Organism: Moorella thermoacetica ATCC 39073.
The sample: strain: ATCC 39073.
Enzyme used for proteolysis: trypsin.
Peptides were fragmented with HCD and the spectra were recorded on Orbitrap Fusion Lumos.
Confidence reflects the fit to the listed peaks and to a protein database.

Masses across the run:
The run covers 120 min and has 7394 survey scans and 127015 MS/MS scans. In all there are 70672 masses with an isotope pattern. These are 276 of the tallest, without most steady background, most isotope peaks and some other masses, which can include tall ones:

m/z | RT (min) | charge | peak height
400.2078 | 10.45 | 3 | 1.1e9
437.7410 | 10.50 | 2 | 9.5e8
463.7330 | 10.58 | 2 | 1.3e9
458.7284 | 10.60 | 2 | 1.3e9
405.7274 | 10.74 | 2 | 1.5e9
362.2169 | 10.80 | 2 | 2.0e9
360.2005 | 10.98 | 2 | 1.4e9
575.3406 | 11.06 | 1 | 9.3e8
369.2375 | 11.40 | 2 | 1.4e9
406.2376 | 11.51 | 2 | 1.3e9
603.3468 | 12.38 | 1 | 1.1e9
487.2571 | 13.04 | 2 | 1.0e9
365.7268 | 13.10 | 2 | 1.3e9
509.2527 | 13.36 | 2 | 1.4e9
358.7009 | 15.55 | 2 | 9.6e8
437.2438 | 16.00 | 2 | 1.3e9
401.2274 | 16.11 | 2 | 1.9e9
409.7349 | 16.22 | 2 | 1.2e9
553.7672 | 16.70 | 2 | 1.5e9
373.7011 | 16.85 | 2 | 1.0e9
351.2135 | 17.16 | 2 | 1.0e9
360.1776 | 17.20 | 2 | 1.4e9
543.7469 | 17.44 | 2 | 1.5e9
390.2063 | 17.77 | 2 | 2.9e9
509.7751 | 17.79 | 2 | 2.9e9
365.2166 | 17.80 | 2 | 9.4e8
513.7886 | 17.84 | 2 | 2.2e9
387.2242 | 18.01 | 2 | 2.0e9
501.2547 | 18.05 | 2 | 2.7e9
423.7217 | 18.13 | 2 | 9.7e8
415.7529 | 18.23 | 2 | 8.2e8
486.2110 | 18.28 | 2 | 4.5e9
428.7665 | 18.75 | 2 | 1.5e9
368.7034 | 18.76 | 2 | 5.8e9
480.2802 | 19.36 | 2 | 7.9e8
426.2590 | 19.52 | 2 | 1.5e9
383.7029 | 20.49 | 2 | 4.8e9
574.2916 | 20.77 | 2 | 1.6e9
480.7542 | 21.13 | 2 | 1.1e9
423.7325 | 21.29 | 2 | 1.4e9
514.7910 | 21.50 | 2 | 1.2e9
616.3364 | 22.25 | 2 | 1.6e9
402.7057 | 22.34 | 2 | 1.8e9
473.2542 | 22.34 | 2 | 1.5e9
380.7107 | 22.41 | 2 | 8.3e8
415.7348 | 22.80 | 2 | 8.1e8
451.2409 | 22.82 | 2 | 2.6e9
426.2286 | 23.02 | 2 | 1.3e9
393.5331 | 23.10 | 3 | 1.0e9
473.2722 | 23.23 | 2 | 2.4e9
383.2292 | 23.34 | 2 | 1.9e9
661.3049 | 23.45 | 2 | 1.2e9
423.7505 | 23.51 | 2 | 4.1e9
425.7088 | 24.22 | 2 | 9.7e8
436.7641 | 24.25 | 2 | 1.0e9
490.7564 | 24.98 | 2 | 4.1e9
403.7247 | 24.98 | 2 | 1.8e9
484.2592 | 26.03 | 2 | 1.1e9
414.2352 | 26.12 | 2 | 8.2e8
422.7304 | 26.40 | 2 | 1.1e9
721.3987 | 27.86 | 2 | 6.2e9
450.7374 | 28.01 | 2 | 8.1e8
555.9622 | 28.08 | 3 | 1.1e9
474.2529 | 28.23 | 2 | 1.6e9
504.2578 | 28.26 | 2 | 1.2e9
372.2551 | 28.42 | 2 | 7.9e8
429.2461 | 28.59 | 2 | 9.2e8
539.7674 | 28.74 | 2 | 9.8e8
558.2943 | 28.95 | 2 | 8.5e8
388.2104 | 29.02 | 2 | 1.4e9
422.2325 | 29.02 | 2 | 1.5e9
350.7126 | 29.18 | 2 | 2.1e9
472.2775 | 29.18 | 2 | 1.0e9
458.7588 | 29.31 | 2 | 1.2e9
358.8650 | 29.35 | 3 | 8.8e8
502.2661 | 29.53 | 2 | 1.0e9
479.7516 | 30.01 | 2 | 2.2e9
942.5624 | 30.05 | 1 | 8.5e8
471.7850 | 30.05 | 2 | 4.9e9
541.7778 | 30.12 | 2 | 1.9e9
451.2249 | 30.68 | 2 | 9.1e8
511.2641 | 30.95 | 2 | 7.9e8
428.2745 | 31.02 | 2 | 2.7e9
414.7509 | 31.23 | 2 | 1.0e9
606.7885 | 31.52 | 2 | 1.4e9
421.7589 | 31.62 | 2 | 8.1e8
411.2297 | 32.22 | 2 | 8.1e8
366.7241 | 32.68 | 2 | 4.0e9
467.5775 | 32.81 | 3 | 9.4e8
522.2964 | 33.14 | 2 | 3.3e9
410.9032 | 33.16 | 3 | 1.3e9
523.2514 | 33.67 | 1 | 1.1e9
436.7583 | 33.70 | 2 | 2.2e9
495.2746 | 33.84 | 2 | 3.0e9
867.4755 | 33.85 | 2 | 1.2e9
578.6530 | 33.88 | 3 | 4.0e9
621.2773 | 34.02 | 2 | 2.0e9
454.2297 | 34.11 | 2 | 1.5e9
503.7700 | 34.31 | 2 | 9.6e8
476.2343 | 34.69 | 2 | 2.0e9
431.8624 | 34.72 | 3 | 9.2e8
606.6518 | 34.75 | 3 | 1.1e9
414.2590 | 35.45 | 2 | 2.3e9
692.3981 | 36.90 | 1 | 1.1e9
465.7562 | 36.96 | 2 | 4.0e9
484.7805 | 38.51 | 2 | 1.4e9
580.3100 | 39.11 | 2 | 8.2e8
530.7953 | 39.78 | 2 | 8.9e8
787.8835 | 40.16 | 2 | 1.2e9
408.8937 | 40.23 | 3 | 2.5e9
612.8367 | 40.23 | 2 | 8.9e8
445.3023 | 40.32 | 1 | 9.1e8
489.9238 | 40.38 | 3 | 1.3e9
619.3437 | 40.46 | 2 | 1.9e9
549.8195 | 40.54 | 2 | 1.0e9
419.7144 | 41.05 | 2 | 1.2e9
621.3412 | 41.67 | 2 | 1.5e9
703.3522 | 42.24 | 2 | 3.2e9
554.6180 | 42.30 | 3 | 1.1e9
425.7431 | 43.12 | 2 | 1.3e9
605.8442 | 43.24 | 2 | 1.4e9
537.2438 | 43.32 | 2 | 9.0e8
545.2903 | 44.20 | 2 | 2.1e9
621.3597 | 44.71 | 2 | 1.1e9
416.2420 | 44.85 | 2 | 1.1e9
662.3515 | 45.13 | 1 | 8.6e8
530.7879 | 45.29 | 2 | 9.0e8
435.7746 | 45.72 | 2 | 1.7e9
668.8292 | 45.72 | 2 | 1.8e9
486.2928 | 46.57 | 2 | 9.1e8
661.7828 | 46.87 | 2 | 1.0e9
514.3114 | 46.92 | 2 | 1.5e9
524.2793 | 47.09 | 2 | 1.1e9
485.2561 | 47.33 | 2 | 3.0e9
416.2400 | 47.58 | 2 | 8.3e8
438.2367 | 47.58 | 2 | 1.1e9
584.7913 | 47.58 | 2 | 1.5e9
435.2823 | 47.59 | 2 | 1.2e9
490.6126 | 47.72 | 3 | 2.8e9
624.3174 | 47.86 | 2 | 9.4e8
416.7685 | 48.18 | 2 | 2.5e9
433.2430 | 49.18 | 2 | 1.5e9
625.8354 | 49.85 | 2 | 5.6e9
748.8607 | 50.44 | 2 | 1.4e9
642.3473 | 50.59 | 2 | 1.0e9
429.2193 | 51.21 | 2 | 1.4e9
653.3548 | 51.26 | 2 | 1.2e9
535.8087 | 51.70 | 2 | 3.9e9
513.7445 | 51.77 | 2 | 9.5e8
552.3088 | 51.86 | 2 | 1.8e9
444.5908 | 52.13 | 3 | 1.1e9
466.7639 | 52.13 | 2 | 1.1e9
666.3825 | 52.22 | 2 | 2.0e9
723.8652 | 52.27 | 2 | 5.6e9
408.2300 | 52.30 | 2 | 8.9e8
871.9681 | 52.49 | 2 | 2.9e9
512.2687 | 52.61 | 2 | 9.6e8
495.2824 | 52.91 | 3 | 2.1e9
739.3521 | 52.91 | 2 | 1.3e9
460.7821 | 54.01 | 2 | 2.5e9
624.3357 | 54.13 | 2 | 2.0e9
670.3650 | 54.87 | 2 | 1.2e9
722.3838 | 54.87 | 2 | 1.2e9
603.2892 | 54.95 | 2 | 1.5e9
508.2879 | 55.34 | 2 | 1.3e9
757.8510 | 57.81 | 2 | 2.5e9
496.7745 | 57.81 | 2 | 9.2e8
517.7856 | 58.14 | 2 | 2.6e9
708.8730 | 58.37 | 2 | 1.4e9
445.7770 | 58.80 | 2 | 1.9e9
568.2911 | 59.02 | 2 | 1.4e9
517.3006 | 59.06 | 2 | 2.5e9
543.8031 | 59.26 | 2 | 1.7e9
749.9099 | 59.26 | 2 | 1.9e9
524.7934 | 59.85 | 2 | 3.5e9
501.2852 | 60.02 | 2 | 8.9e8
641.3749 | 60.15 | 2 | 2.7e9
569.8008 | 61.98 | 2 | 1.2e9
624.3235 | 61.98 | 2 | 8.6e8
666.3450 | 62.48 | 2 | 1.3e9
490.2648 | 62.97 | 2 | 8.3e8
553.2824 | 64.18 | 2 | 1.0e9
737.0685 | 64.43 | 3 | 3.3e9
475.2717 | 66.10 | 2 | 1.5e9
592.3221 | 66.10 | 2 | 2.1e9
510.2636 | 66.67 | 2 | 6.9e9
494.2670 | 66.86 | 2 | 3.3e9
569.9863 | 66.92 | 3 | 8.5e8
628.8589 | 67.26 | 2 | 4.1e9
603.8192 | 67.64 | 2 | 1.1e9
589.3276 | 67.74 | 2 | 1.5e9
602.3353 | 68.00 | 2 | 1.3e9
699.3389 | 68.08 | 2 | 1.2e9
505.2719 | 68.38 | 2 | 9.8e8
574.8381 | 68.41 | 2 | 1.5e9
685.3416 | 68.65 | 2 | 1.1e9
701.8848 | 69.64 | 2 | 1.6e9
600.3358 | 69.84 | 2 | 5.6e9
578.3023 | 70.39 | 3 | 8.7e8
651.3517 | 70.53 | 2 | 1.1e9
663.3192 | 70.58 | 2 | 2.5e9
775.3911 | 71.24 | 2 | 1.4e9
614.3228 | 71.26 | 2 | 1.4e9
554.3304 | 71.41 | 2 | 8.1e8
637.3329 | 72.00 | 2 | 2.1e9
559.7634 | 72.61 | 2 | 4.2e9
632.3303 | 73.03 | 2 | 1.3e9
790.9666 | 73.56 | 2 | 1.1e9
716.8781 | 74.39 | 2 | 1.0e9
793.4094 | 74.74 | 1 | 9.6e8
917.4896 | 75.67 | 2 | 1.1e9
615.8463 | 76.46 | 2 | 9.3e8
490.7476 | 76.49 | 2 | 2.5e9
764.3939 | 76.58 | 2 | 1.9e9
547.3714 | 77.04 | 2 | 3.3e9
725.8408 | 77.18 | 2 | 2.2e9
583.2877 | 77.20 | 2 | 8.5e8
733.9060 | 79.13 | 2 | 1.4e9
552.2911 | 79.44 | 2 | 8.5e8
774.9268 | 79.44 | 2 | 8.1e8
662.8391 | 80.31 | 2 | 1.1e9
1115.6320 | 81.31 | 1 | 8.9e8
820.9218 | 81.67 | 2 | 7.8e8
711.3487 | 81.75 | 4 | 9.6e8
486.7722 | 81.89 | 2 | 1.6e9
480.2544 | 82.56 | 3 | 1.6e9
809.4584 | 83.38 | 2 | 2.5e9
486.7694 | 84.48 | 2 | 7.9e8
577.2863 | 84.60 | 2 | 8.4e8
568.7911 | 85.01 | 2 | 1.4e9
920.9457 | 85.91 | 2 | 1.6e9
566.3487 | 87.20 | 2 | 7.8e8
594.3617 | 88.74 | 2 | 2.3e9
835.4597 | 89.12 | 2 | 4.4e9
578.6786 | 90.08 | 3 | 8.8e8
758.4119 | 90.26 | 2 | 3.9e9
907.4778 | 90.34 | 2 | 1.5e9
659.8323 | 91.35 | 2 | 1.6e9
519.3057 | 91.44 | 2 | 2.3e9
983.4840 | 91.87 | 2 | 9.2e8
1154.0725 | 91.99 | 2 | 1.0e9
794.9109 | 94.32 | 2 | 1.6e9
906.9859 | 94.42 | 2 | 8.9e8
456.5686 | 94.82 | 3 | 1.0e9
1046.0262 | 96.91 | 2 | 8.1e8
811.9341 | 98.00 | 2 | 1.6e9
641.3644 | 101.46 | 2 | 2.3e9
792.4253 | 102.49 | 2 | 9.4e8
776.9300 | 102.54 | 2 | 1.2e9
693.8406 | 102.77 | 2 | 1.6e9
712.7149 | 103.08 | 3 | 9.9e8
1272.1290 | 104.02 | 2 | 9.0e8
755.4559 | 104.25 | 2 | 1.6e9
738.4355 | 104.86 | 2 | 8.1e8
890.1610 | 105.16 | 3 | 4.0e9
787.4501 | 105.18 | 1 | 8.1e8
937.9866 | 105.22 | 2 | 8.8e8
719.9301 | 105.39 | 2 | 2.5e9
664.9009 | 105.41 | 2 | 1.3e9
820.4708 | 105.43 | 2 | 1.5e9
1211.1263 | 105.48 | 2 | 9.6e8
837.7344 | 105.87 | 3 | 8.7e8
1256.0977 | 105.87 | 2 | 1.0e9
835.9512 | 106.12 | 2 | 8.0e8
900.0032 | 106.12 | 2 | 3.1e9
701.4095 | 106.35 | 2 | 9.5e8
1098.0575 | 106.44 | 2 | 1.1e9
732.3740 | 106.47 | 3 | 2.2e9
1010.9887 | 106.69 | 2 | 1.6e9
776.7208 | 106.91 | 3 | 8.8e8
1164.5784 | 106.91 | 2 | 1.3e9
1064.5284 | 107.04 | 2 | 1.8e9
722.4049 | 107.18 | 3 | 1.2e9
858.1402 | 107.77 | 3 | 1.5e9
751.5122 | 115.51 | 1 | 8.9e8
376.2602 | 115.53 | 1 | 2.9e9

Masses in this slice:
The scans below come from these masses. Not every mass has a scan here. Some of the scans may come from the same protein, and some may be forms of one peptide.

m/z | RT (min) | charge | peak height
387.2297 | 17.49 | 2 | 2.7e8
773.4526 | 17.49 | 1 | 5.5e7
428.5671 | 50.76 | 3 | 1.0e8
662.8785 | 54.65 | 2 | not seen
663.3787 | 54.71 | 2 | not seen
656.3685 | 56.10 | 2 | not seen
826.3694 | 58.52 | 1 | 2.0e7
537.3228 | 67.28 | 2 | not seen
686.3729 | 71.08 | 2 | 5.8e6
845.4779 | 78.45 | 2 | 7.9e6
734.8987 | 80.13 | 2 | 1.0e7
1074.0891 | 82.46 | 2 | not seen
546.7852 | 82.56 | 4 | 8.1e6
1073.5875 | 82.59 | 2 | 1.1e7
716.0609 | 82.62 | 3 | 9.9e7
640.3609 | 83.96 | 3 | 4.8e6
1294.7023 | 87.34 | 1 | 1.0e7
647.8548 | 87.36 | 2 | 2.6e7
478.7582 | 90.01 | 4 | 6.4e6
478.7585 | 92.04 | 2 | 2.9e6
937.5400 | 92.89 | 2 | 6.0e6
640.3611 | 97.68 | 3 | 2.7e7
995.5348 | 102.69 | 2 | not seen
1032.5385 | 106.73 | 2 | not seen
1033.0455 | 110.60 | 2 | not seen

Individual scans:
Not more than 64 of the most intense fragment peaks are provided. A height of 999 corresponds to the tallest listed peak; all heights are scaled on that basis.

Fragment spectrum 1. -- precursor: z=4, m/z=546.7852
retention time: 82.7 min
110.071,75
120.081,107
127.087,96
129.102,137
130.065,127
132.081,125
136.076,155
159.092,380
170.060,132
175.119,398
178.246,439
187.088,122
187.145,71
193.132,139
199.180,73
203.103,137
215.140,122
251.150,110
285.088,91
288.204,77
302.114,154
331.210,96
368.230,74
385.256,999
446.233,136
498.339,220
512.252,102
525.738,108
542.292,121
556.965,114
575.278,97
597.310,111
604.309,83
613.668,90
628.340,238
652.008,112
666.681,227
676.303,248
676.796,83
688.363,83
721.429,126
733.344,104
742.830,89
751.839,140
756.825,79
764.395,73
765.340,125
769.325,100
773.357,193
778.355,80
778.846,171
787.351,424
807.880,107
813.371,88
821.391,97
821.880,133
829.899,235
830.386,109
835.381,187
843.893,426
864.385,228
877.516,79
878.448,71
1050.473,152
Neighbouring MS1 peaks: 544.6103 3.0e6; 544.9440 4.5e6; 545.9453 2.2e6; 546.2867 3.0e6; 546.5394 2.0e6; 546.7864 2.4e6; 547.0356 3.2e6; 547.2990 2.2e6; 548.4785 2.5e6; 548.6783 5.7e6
Peptide matches:
1) WDTLPPAERPETAALLPLR plus a calcium ion in place of two protons (+37.947 Da), site not determined - 0.90
From: 3-isopropylmalate dehydrogenase (leuB, Q2RGA0)
Ions assigned:
385.256 y3
843.893 b15 2+
787.351 b14 2+
175.119 y1
159.092 immonium W
628.340 y17 3+
666.681 y18 3+
498.339 y4
835.381 b15-NH3 2+
778.846 b14-NH3 2+
302.114 b2
751.839 b13 2+
193.132 y3 2+
215.140 int(TL)
556.965 y15 3+
742.830 b13-H2O 2+
778.355 b14-H2O 2+
288.204 y2
368.230 y3-NH3
187.145 int(TL-CO)

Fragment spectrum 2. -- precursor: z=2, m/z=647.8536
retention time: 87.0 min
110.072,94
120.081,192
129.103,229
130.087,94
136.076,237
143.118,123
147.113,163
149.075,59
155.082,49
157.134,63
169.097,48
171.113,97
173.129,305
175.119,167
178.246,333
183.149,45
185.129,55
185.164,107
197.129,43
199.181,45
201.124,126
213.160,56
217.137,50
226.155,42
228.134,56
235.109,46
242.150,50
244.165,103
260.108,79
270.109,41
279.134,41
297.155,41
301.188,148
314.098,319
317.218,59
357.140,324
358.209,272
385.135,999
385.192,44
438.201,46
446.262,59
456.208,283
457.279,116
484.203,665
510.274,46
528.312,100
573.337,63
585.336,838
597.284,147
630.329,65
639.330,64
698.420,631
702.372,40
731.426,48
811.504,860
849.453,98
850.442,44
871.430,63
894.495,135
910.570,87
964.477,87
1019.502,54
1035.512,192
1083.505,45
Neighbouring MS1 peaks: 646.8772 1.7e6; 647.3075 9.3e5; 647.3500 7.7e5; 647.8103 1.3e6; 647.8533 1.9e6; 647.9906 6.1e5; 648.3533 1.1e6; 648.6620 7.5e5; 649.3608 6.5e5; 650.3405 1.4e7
Peptide matches:
1) (pyro)-QSDAVLLGAVGGPK - 0.99
From: 3-isopropylmalate dehydrogenase (leuB, Q2RGA0)
Ions assigned:
385.135 b4
811.504 y9
585.336 y7
484.203 b5
698.420 y8
357.140 a4
314.098 b3
456.208 a5
358.209 y4
129.103 y1-H2O
147.113 y1
301.188 y3
597.284 b6
143.118 int(AV-CO)
457.279 y5
185.164 int(VL-CO)
244.165 y2
528.312 y6
171.113 int(AV)
130.087 y1-NH3
910.570 y10
213.160 int(VL)
228.134 int(GAV)
242.150 int(LGA)
155.082 int(GP)
226.155 y2-H2O
Probably mixed in: MQADFEGVLER/2 at m/z 647.81, with y1 175.119, b2 260.108, y5 573.337, y7 849.453, y8 964.477, y9 1035.512

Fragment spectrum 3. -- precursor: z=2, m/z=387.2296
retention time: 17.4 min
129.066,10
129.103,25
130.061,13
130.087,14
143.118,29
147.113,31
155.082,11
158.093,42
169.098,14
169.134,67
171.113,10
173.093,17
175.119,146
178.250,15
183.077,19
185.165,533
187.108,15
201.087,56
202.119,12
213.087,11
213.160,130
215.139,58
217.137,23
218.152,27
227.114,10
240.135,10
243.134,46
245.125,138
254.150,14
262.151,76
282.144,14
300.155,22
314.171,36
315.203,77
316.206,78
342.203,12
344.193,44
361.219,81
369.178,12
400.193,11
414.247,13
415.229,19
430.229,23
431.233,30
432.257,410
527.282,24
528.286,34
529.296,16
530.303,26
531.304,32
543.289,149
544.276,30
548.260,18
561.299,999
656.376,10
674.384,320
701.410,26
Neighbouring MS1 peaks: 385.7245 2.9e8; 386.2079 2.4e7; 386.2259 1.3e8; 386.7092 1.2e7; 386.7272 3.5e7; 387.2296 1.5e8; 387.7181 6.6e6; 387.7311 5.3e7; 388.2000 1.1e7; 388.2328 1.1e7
Peptide matches:
1) VLEAVSR - 0.99
From: 3-isopropylmalate dehydrogenase (leuB, Q2RGA0)
Ions assigned:
561.299 y5
185.165 a2
432.257 y4
674.384 y6
543.289 y5-H2O
175.119 y1
245.125 y2-NH3
213.160 b2
361.219 y3
262.151 y2
215.139 int(LE-CO)
201.087 int(EA)
243.134 int(LE)
344.193 y3-NH3
158.093 y1-NH3
314.171 int(LEA)
544.276 y5-NH3
143.118 int(AV-CO)
300.155 int(EAV)
183.077 int(EA-H2O)
415.229 y4-NH3
173.093 int(EA-CO)
187.108 int(VS)
282.144 int(EAV-H2O)
169.098 int(VS-H2O)
414.247 y4-H2O
342.203 b3
656.376 y6-H2O
171.113 int(AV)

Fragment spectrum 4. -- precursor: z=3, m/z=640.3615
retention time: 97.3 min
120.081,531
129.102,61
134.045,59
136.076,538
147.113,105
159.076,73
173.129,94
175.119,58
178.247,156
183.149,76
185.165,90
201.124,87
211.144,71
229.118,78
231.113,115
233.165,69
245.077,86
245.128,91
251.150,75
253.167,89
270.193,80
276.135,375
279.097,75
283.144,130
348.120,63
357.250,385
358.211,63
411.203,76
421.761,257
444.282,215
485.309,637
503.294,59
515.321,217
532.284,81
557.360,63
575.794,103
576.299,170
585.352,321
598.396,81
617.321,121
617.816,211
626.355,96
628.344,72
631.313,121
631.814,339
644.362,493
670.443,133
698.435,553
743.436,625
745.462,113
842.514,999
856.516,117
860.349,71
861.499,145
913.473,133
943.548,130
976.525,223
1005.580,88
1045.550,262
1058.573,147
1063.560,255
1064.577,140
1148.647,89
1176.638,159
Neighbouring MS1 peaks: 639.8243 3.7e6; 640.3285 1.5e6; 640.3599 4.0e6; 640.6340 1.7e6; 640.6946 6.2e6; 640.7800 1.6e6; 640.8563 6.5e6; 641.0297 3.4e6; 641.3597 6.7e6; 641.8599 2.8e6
Peptide matches:
1) LRPAFLYDSLVEASPLK - 0.99
From: 3-isopropylmalate dehydrogenase (leuB, Q2RGA0)
Ions assigned:
743.436 y7
698.435 b6
136.076 immonium Y
120.081 immonium F
644.362 y6
357.250 y3
585.352 b5
1045.550 b9-H2O
1063.560 b9
976.525 b8
515.321 y5
444.282 y4
1176.638 b10
1058.573 y10
861.499 b7
670.443 a6
943.548 y9
856.516 y8
147.113 y1
626.355 y6-H2O
173.129 int(SL-CO)
1148.647 a10
253.167 b2-NH3
201.124 int(SL)
532.284 b9 2+
270.193 b2
229.118 int(VE)
183.149 int(PL-CO)
279.097 int(YD)
159.076 int(AS)
211.144 int(PL)
557.360 a5
129.102 y1-H2O
175.119 b3-H2O 2+

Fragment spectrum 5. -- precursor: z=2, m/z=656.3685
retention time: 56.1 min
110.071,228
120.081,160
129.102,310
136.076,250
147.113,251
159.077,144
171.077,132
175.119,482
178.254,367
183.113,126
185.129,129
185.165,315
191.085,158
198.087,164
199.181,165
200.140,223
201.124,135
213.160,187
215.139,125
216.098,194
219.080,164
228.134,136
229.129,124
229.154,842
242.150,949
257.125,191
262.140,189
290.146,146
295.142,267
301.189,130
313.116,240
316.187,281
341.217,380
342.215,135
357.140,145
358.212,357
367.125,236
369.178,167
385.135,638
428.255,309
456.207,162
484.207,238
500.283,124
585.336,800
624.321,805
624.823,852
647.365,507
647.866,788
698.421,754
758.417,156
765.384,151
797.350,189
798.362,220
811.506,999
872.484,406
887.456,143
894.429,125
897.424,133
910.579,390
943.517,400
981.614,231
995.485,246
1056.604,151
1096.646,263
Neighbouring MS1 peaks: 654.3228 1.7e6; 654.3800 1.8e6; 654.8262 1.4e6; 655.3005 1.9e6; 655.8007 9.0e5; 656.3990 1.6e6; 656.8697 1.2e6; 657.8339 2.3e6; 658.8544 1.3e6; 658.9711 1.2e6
Against scan 2, this peptide measures about 17.03 Da heavier. The peaks in common include scan 2's y1, y3, y4, y7, y8, y9 and y10.
Peptide matches:
1) QSDAVLLGAVGGPK - 0.99
From: 3-isopropylmalate dehydrogenase (leuB, Q2RGA0)
Ions assigned:
811.506 y9
242.150 int(LGA)
585.336 y7
647.866 prec-NH3 2+
698.421 y8
385.135 b4-NH3
647.365 prec-H2O 2+
910.579 y10
341.217 int(LGAV)
358.212 y4
129.102 y1-H2O
1096.646 y12
147.113 y1
313.116 b3-H2O
484.207 b5-NH3
981.614 y11
216.098 b2
198.087 b2-H2O
228.134 int(GAV)
301.189 y3

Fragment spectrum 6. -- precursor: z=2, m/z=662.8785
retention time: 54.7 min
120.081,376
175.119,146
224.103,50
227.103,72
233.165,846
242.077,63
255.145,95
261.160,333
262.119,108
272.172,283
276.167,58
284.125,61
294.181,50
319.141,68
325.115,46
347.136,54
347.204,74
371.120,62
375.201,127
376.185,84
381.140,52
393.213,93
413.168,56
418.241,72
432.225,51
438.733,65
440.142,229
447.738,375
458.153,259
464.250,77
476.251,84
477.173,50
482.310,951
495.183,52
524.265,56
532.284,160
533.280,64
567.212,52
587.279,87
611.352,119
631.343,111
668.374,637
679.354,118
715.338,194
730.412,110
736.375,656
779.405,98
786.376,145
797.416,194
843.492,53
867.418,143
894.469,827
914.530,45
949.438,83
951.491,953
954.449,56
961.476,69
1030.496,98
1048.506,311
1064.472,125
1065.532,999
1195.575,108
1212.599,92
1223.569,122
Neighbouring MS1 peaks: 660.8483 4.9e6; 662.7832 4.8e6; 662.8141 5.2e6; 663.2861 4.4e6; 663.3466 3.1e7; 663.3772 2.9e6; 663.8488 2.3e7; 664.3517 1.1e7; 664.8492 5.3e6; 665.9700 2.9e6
Peptide matches:
1) EPLAAIVGPTATGK - 0.70
From: tRNA dimethylallyltransferase (miaA, Q2RJG0), if the peptide is right
Ions assigned:
631.343 y7
730.412 y8
393.213 b4-H2O
464.250 b5-H2O
227.103 b2
843.492 y9
914.530 y10
Probably mixed in: LFNGPEGEPLPR/2 at m/z 663.35, with y1 175.119, b2 261.160, y2 272.172, b3 375.201, b4 432.225, y4 482.310, y5 611.352, y6 668.374, b7 715.338, y7 797.416, y8 894.469, y9 951.491, y10 1065.532, y11 1212.599

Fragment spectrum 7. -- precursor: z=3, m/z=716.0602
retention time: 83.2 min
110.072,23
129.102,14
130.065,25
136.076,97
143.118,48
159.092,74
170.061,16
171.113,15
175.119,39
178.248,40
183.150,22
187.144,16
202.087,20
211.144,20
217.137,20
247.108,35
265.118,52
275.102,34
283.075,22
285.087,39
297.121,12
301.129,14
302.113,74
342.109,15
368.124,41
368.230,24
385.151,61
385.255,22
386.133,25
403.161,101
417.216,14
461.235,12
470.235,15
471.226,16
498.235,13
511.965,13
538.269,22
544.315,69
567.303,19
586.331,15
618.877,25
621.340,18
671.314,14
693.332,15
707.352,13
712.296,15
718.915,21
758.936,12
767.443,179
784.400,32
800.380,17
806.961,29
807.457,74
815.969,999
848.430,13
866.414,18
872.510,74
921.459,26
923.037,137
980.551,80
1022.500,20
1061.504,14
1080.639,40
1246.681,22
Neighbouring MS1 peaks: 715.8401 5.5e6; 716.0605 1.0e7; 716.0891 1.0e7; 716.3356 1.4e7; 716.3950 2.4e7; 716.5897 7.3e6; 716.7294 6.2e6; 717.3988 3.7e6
Compared with scan 1, this peptide measures about 37.95 Da lighter. Recurring here: that scan's b2, y1 and y3.
Peptide matches:
1) WDTLPPAERPETAALLPLR - 0.99
From: 3-isopropylmalate dehydrogenase (leuB, Q2RGA0)
Ions assigned:
815.969 y15 2+
767.443 y14 2+
923.037 y17 2+
403.161 b3
980.551 y18 2+
807.457 y15-NH3 2+
302.113 b2
872.510 y16 2+
159.092 immonium W
385.151 b3-H2O
1080.639 y10
175.119 y1
806.961 y15-H2O 2+
618.877 y11 2+
368.230 y3-NH3
385.255 y3
183.150 int(LP-CO)
718.915 y13 2+
211.144 int(LP)
498.235 b4-H2O
758.936 y14-NH3 2+

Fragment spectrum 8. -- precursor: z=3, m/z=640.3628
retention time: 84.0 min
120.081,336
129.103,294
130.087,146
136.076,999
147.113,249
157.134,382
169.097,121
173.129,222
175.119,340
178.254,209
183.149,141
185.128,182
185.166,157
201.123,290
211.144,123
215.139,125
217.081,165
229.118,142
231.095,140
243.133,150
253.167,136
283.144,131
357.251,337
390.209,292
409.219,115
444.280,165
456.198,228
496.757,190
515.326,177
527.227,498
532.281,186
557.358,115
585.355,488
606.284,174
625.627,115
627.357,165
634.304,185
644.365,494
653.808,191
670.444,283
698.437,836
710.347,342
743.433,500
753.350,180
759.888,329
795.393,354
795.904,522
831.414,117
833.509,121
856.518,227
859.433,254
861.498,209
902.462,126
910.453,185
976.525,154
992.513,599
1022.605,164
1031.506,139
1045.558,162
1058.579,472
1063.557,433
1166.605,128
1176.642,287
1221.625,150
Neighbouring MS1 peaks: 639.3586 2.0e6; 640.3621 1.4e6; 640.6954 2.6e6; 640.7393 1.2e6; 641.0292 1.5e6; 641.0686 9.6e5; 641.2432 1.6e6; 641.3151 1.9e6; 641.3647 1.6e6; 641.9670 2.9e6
Same precursor as scan 4, but 13 min earlier. Recurring here: that scan's y1, y3, y4, y5, y6, y7, y8 and y10.
Peptide matches:
1) LRPAFLYDSLVEASPLK - 0.99
From: 3-isopropylmalate dehydrogenase (leuB, Q2RGA0)
Ions assigned:
136.076 immonium Y
698.437 b6
743.433 y7
644.365 y6
585.355 b5
1058.579 y10
1063.557 b9
175.119 b3-H2O 2+
357.251 y3
120.081 immonium F
129.103 y1-H2O
201.123 int(SL)
1176.642 b10
670.444 a6
147.113 y1
856.518 y8
173.129 int(SL-CO)
861.498 b7
532.281 b9 2+
515.326 y5
444.280 y4
1045.558 b9-H2O
976.525 b8
1221.625 y11
130.087 y1-NH3
229.118 int(VE)
183.149 int(PL-CO)
253.167 b2-NH3
211.144 int(PL)
833.509 a7
169.097 int(PA)
557.358 a5

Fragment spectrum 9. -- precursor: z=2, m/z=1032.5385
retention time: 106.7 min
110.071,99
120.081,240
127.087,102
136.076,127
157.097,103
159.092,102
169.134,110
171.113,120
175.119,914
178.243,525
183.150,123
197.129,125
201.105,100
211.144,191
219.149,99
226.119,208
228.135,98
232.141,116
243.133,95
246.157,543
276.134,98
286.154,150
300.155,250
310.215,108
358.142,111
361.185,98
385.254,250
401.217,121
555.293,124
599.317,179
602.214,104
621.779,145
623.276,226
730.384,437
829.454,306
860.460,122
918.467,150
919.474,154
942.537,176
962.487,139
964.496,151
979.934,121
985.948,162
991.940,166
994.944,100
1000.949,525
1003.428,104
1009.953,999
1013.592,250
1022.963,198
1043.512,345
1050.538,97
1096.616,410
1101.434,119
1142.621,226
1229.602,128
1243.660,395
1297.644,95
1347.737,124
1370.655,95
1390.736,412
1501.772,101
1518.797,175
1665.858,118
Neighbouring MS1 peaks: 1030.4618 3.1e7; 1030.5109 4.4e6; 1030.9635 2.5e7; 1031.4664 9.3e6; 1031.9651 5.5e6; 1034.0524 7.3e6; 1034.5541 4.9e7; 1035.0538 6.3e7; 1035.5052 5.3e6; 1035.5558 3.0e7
Peptide matches:
1) VGIEFQFTEALVGGAAIDAR - 0.99
From: 3-isopropylmalate dehydrogenase (leuB, Q2RGA0)
Ions assigned:
175.119 y1
246.157 y2
730.384 y8
1390.736 y14
1243.660 y13
829.454 y9
300.155 int(GIE)
120.081 immonium F
1142.621 y12
599.317 y6-NH3
942.537 y10
1518.797 y15
1665.858 y16
157.097 b2
1501.772 b15-H2O
361.185 y3

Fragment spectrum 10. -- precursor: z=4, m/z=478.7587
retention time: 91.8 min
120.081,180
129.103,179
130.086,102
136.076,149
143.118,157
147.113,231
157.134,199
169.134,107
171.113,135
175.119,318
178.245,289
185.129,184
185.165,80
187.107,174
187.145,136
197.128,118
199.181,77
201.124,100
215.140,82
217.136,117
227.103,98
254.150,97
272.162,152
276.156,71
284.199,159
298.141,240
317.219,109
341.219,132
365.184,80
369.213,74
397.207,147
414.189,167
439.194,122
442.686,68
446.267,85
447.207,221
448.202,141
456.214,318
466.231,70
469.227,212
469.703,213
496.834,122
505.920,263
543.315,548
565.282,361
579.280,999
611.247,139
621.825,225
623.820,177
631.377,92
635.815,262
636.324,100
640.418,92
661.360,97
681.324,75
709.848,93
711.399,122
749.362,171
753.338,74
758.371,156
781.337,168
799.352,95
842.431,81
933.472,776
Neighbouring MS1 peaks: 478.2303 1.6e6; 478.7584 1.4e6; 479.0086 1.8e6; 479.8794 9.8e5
Peptide matches: unidentified

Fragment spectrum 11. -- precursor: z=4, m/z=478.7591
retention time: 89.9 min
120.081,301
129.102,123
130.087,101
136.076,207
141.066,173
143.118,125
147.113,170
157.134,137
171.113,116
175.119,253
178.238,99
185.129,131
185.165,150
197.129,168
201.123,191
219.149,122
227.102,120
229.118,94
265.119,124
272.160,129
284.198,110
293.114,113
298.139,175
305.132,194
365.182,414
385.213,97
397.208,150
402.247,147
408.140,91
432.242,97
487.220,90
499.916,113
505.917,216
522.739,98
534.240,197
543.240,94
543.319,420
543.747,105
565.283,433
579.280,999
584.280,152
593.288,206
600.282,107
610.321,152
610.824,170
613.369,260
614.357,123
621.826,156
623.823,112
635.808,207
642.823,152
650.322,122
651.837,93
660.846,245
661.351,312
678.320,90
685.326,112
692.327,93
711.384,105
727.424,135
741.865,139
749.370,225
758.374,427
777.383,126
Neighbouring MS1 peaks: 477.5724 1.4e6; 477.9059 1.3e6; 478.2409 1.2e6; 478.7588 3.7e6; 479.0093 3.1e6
Peptide matches:
1) IAVLPGDGIGPEIVPEAVK plus a calcium ion in place of two protons (+37.947 Da), site not determined - 0.40
From: 3-isopropylmalate dehydrogenase (leuB, Q2RGA0), if the peptide is right
Ions assigned:
758.374 y15 2+
543.319 y5
749.370 y15-H2O 2+
147.113 y1
157.134 a2
185.129 b2
272.160 y5 2+
129.102 y1-H2O
623.823 y12 2+
284.198 b3
130.087 y1-NH3

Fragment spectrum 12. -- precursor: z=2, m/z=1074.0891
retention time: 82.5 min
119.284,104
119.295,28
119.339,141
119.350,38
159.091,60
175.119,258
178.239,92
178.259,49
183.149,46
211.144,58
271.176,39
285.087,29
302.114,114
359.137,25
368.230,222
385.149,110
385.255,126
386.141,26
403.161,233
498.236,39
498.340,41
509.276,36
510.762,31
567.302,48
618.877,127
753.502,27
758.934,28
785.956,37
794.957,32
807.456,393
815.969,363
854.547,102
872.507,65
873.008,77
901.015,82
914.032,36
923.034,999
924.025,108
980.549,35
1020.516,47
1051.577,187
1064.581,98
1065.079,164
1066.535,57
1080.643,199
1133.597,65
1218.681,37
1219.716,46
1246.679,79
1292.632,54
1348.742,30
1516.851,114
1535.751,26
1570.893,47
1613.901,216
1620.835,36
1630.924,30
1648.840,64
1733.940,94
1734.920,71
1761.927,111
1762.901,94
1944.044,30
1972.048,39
Peptide matches:
1) WDTLPPAERPETAALLPLR as its M+1 isotope - 0.99
From: 3-isopropylmalate dehydrogenase (leuB, Q2RGA0)
Ions assigned:
923.034 y17 2+
807.456 y15-NH3 2+
815.969 y15 2+
175.119 y1
403.161 b3
368.230 y3-NH3
1613.901 y15-NH3
1080.643 y10
1065.079 prec-NH3 2+
618.877 y11 2+
385.255 y3
302.114 b2
1516.851 y14-NH3
1761.927 b16
385.149 b3-H2O
854.547 y8
1064.581 prec-H2O 2+
873.008 y16 2+ isotope
872.507 y16 2+
1648.840 b15
159.091 immonium W
211.144 int(LP)
1066.535 b9
1292.632 b11
183.149 int(LP-CO)
1219.716 y11-NH3
498.340 y4
1972.048 b18
498.236 b4-H2O
271.176 y2-NH3
914.032 y17-H2O 2+
1620.835 a15
980.549 y18 2+
1630.924 y15
758.934 y14-NH3 2+
753.502 y7
1535.751 b14

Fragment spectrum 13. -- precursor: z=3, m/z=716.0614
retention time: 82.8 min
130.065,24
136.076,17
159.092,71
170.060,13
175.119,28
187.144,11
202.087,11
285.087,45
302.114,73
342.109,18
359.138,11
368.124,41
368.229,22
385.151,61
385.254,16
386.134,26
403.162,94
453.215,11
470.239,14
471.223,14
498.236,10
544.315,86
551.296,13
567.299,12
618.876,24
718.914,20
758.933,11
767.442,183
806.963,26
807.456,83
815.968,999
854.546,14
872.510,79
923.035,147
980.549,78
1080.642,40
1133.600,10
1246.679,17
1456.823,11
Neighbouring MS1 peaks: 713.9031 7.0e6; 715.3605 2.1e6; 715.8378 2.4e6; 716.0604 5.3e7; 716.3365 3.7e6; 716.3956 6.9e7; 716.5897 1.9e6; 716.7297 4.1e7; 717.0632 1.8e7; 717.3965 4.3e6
Same precursor as scan 7 and at about the same time. Shared peaks include scan 7's y10, y11 2+, y13 2+, y14 2+, y15 2+, y16 2+, y17 2+ and y18 2+.
Peptide matches:
1) WDTLPPAERPETAALLPLR - 0.99
From: 3-isopropylmalate dehydrogenase (leuB, Q2RGA0)
Ions assigned:
815.968 y15 2+
767.442 y14 2+
923.035 y17 2+
403.162 b3
807.456 y15-NH3 2+
872.510 y16 2+
980.549 y18 2+
302.114 b2
159.092 immonium W
385.151 b3-H2O
1080.642 y10
175.119 y1
806.963 y15-H2O 2+
618.876 y11 2+
368.229 y3-NH3
718.914 y13 2+
385.254 y3
854.546 y8
551.296 int(PPAER)
758.933 y14-NH3 2+
498.236 b4-H2O

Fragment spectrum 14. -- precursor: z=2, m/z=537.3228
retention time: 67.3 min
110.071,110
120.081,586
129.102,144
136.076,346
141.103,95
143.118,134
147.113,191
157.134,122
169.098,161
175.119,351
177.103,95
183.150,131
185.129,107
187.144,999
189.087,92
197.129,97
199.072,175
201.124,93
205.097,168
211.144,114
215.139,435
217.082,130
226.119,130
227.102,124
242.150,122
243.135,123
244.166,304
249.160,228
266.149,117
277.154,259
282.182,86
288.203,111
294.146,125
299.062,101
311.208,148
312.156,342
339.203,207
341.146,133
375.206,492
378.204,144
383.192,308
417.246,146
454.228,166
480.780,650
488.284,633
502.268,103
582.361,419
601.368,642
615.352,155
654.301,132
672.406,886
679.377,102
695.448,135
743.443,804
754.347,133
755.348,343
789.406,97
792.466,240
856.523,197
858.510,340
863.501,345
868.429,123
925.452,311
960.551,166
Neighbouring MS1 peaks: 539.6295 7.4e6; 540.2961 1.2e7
Peptide matches:
1) LPALQALGYK - 0.99
From: tRNA dimethylallyltransferase (miaA, Q2RJG0)
Ions assigned:
480.780 y9 2+
136.076 immonium Y
863.501 y8
792.466 y7
147.113 y1
960.551 y9
129.102 y1-H2O
183.150 a2
211.144 b2
679.377 y6
282.182 b3

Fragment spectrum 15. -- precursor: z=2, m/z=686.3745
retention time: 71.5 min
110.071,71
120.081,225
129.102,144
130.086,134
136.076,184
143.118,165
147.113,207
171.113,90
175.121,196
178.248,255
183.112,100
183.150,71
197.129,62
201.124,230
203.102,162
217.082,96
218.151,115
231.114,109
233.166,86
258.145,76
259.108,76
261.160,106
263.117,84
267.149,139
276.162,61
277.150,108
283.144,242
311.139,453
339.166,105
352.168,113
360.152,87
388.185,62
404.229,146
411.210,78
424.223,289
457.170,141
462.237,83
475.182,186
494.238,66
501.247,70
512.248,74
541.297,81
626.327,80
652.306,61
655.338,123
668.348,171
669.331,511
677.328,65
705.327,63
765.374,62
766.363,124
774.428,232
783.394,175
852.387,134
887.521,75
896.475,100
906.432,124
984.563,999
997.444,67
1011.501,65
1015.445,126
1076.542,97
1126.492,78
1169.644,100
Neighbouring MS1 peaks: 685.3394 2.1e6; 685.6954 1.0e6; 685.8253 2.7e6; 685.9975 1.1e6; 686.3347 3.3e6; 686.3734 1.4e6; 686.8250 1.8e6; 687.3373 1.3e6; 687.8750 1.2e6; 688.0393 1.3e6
Peptide matches:
1) TTGQPISAALAWR - 0.90
From: tRNA dimethylallyltransferase (miaA, Q2RJG0)
Ions assigned:
984.563 y9
774.428 y7
175.121 y1
203.102 b2
1169.644 y11
887.521 y8
388.185 b4

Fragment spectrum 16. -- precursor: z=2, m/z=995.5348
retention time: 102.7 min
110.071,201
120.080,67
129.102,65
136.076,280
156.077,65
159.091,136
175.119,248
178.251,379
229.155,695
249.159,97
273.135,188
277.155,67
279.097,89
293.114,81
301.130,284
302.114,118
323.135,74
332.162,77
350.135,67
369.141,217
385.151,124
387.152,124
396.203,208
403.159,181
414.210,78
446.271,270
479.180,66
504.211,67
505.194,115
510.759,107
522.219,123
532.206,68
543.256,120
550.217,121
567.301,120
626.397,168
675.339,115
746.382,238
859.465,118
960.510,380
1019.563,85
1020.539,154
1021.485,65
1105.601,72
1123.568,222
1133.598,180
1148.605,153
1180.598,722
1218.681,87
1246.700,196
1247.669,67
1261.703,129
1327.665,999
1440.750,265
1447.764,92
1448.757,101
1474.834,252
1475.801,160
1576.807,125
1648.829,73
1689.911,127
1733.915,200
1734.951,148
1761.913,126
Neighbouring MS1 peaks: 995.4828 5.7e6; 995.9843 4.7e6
Compared with scan 7, this peptide measures about 156.10 Da lighter. Shared peaks include scan 7's b2 and b3. Moved by the same mass: that scan's y3 to 229.155 (y2 here).
Peptide matches:
1) WDTLPPAERPETAALLPL - 0.55
From: 3-isopropylmalate dehydrogenase (leuB, Q2RGA0), if the peptide is right
Ions assigned:
229.155 y2
1474.834 y14
1733.915 a16
403.159 b3
159.091 immonium W
1761.913 b16
385.151 b3-H2O
302.114 b2
1648.829 b15

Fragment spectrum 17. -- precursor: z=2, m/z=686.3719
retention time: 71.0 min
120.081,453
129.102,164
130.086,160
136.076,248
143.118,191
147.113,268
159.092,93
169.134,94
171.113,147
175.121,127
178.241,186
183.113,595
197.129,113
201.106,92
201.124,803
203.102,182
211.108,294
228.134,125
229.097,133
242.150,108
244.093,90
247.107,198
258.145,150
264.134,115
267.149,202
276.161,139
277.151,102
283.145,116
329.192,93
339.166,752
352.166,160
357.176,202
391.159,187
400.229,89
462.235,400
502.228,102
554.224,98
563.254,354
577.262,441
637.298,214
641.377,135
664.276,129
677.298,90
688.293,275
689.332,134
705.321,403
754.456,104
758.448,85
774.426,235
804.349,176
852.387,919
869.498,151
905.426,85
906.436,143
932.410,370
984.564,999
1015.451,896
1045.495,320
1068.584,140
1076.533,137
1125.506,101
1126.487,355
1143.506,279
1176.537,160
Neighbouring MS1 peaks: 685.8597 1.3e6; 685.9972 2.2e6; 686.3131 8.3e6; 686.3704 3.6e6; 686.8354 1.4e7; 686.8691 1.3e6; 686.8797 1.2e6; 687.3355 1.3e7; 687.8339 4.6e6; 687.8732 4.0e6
The same precursor as scan 15. Shared peaks include scan 15's b2, y1, y7 and y9.
Peptide matches:
1) TTGQPISAALAWR - 0.90
From: tRNA dimethylallyltransferase (miaA, Q2RJG0)
Ions assigned:
984.564 y9
774.426 y7
203.102 b2
869.498 y8-H2O
175.121 y1
159.092 immonium W
Probably mixed in: EVQYFQDWEK/2 at m/z 686.31, with y1 147.113, b3 357.176, y3 462.235, y4 577.262, y5 705.321, y6 852.387, y7 1015.451, y8 1143.506

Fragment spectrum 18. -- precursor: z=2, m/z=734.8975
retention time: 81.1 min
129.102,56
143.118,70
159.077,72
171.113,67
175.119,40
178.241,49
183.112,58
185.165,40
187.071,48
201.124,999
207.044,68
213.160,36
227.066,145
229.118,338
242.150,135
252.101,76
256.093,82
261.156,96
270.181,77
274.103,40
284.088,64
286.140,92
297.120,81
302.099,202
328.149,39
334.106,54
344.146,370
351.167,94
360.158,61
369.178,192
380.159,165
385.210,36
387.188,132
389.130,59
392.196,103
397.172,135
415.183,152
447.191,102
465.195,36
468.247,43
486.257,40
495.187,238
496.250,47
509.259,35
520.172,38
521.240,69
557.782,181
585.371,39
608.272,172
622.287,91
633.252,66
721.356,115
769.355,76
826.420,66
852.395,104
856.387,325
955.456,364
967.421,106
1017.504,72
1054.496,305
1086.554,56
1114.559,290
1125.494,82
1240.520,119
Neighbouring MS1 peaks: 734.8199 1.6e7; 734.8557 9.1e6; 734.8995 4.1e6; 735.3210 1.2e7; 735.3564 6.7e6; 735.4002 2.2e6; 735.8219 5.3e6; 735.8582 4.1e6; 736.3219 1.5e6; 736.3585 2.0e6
Peptide matches:
1) GIALPPETLELC(cam)R - 0.90
From: 3-isopropylmalate dehydrogenase (leuB, Q2RGA0)
Ions assigned:
1114.559 y9
557.782 y9 2+
242.150 b3
1017.504 y8
143.118 a2
171.113 b2
175.119 y1
509.259 y8 2+
Probably mixed in: EDGLVVSFTEMNK/2 at m/z 734.85, with y2 261.156, b3 302.099, y3 392.196, b4 415.183, y4 521.240, y5 622.287, y6 769.355, y7 856.387, y8 955.456

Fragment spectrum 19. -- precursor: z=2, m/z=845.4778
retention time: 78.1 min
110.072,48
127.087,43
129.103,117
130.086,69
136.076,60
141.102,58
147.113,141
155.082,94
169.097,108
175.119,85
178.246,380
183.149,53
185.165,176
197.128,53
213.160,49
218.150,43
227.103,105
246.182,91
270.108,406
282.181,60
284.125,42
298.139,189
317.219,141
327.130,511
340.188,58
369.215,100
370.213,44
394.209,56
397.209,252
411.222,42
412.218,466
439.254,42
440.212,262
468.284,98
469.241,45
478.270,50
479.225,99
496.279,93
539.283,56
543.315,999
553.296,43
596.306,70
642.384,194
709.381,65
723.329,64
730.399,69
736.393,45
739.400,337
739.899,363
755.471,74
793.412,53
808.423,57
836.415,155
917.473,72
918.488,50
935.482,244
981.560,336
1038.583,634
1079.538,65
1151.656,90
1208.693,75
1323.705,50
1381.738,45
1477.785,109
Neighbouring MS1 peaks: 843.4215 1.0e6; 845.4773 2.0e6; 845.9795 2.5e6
Peptide matches:
1) VLPGDGIGPEIVPEAVK - 0.99
From: 3-isopropylmalate dehydrogenase (leuB, Q2RGA0)
Ions assigned:
543.315 y5
1038.583 y10
327.130 int(PGDG)
270.108 int(PGD)
739.899 y15 2+ isotope
739.400 y15 2+
981.560 y9
440.212 int(PGDGI)
397.209 int(IGPE)
935.482 b10
642.384 y6
298.139 int(PEA)
185.165 a2
147.113 y1
317.219 y3
129.103 y1-H2O
1477.785 y15
227.103 int(PE)
155.082 int(PG)
246.182 y2
1151.656 y11
1208.693 y12
755.471 y7
917.473 b10-H2O
130.086 y1-NH3
730.399 y15-H2O 2+
709.381 b8
340.188 int(PEI)
539.283 b6
197.128 int(VP)
1323.705 y13
213.160 b2
127.087 int(PG-CO)
439.254 int(PEIV)
284.125 int(GPE)

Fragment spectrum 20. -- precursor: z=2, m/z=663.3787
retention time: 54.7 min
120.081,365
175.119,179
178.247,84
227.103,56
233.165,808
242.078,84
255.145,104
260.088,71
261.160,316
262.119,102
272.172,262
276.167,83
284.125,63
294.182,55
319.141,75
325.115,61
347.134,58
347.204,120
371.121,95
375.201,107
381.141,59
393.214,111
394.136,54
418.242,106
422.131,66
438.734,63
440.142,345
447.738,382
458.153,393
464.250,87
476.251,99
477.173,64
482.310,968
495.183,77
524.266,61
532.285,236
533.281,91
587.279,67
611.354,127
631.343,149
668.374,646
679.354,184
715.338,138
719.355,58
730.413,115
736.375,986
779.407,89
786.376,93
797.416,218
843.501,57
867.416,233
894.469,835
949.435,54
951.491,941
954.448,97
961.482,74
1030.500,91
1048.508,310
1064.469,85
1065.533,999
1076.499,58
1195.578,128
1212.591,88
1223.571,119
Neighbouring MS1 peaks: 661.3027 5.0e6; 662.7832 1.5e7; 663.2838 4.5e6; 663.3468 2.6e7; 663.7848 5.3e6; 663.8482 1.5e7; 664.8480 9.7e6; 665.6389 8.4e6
Peptide matches:
1) EPLAAIVGPTATGK as its M+1 isotope - 0.55
From: tRNA dimethylallyltransferase (miaA, Q2RJG0), if the peptide is right
Ions assigned:
631.343 y7
730.413 y8
393.214 b4-H2O
464.250 b5-H2O
843.501 y9
227.103 b2

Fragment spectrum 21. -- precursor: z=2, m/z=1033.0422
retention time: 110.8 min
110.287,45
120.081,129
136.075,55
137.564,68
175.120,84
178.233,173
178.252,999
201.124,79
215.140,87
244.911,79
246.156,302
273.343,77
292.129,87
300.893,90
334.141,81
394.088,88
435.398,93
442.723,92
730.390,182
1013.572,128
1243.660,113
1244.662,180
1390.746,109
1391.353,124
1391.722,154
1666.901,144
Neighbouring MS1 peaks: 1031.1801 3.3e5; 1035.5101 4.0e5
Peptide matches:
1) VGIEFQFTEALVGGAAIDAR as its M+1 isotope - 0.90
From: 3-isopropylmalate dehydrogenase (leuB, Q2RGA0)
Ions assigned:
246.156 y2
730.390 y8
1244.662 y13 isotope
1391.722 b13
120.081 immonium F
1013.572 y11
1243.660 y13
1390.746 y14
175.120 y1

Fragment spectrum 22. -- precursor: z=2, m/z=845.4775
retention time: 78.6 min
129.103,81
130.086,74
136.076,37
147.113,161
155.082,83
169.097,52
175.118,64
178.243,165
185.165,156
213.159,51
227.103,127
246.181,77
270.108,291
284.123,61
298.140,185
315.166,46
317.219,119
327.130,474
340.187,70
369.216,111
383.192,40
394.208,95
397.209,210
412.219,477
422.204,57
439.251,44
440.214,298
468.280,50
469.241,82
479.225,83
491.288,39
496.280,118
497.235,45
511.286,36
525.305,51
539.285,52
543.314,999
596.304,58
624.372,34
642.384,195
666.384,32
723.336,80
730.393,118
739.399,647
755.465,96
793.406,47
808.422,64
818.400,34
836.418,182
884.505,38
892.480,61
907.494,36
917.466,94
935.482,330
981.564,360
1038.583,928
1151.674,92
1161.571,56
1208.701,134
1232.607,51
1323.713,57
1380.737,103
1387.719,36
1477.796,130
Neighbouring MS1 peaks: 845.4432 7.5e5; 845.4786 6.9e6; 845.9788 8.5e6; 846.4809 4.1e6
The same precursor as scan 19. Recurring here: scan 19's y7, y9, y10, y11, y12, y13, y15 and y15 2+.
Peptide matches:
1) VLPGDGIGPEIVPEAVK - 0.99
From: 3-isopropylmalate dehydrogenase (leuB, Q2RGA0)
Ions assigned:
543.314 y5
1038.583 y10
739.399 y15 2+
327.130 int(PGDG)
981.564 y9
935.482 b10
440.214 int(PGDGI)
270.108 int(PGD)
397.209 int(IGPE)
642.384 y6
298.140 int(PEA)
147.113 y1
185.165 a2
1208.701 y12
1477.796 y15
227.103 int(PE)
317.219 y3
730.393 y15-H2O 2+
1380.737 y14
755.465 y7
917.466 b10-H2O
1151.674 y11
155.082 int(PG)
129.103 y1-H2O
246.181 y2
130.086 y1-NH3
340.187 int(PEI)
284.123 int(GPE)
1323.713 y13
539.285 b6
213.159 b2
525.305 y5-H2O
497.235 int(PGDGIG)
383.192 int(LPGD)
491.288 y9 2+
884.505 y8
907.494 a10
511.286 y10-NH3 2+
624.372 y6-H2O

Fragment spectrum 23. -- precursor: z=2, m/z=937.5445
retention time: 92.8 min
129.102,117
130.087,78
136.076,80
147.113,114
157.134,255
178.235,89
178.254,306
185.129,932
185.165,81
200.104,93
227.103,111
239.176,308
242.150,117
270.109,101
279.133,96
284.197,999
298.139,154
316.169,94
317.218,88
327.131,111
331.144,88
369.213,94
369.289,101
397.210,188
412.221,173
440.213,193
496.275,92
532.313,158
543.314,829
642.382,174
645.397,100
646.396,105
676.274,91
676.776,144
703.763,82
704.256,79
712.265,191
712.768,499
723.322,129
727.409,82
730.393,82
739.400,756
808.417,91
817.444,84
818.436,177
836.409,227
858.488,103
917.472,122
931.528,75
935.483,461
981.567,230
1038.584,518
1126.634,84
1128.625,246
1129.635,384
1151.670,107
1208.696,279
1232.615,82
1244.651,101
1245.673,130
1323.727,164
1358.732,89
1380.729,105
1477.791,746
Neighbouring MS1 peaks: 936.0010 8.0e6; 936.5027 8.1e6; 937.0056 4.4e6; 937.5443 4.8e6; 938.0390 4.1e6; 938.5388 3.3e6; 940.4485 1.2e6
Relative to scan 19, this peptide measures about 184.13 Da heavier. Shared peaks include scan 19's y6, y9, y10, y11, y12, y13, y15 and y15 2+.
Peptide matches:
1) IAVLPGDGIGPEIVPEAVK - 0.90
From: 3-isopropylmalate dehydrogenase (leuB, Q2RGA0)
Ions assigned:
284.197 b3
185.129 b2
543.314 y5
739.400 y15 2+
1477.791 y15
1038.584 y10
1208.696 y12
157.134 a2
981.567 y9
440.213 int(PGDGI)
397.210 int(IGPE)
642.382 y6
1323.727 y13
298.139 int(PEA)
129.102 y1-H2O
147.113 y1
327.131 int(PGDG)
227.103 int(PE)
1151.670 y11
1380.729 y14
270.109 int(PGD)
317.218 y3
730.393 y15-H2O 2+
130.087 y1-NH3
Probably mixed in: IAMAQLDPTIGDIGGSLAK/2 at m/z 936.00, with b3 316.169, y6 532.313, y7 645.397, y9 817.444, y12 1128.625

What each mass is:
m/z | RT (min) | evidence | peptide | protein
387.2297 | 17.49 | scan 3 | VLEAVSR | leuB
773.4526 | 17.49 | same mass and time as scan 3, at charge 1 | VLEAVSR | leuB
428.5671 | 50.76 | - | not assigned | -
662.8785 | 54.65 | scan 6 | EPLAAIVGPTATGK (uncertain) | miaA, if the peptide is right
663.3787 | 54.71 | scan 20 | EPLAAIVGPTATGK as its M+1 isotope (uncertain) | miaA, if the peptide is right
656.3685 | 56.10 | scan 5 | QSDAVLLGAVGGPK | leuB
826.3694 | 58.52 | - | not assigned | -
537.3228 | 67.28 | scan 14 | LPALQALGYK | miaA
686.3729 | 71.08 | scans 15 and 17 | TTGQPISAALAWR | miaA
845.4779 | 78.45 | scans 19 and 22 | VLPGDGIGPEIVPEAVK | leuB
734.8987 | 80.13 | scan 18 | GIALPPETLELC(cam)R | leuB
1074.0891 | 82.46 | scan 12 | WDTLPPAERPETAALLPLR as its M+1 isotope | leuB
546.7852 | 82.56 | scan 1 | WDTLPPAERPETAALLPLR with a calcium ion in place of two protons (+37.947 Da); the site is not settled | leuB
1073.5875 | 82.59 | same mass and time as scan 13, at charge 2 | WDTLPPAERPETAALLPLR | leuB
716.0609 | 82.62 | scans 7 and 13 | WDTLPPAERPETAALLPLR | leuB
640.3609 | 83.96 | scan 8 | LRPAFLYDSLVEASPLK | leuB
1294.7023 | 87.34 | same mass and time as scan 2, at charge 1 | (pyro)-QSDAVLLGAVGGPK | leuB
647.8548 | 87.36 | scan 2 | (pyro)-QSDAVLLGAVGGPK | leuB
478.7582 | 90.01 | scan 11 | IAVLPGDGIGPEIVPEAVK + a calcium ion in place of two protons (+37.947 Da) (site open) (only a guess) | leuB, if the peptide is right
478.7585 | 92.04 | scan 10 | not assigned | -
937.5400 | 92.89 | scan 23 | IAVLPGDGIGPEIVPEAVK | leuB
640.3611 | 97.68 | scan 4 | LRPAFLYDSLVEASPLK | leuB
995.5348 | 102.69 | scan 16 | WDTLPPAERPETAALLPL (uncertain) | leuB, if the peptide is right
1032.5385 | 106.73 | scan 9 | VGIEFQFTEALVGGAAIDAR | leuB
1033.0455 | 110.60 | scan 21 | VGIEFQFTEALVGGAAIDAR as its M+1 isotope | leuB

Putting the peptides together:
- Scans 1, 2, 3, 4, 5, 7, 8, 9, 12, 13, 18, 19, 21, 22 and 23: 8 peptides of 3-isopropylmalate dehydrogenase (leuB, Q2RGA0). These scans cover residues 4-29, 31-96 and 105-121 of its 357 residues. Scans 11 and 16 may belong here too.
- Scans 14, 15 and 17: 2 peptides of tRNA dimethylallyltransferase (miaA, Q2RJG0). These scans cover residues 181-193 and 245-254 of its 324 residues. Scans 6 and 20 may belong here too.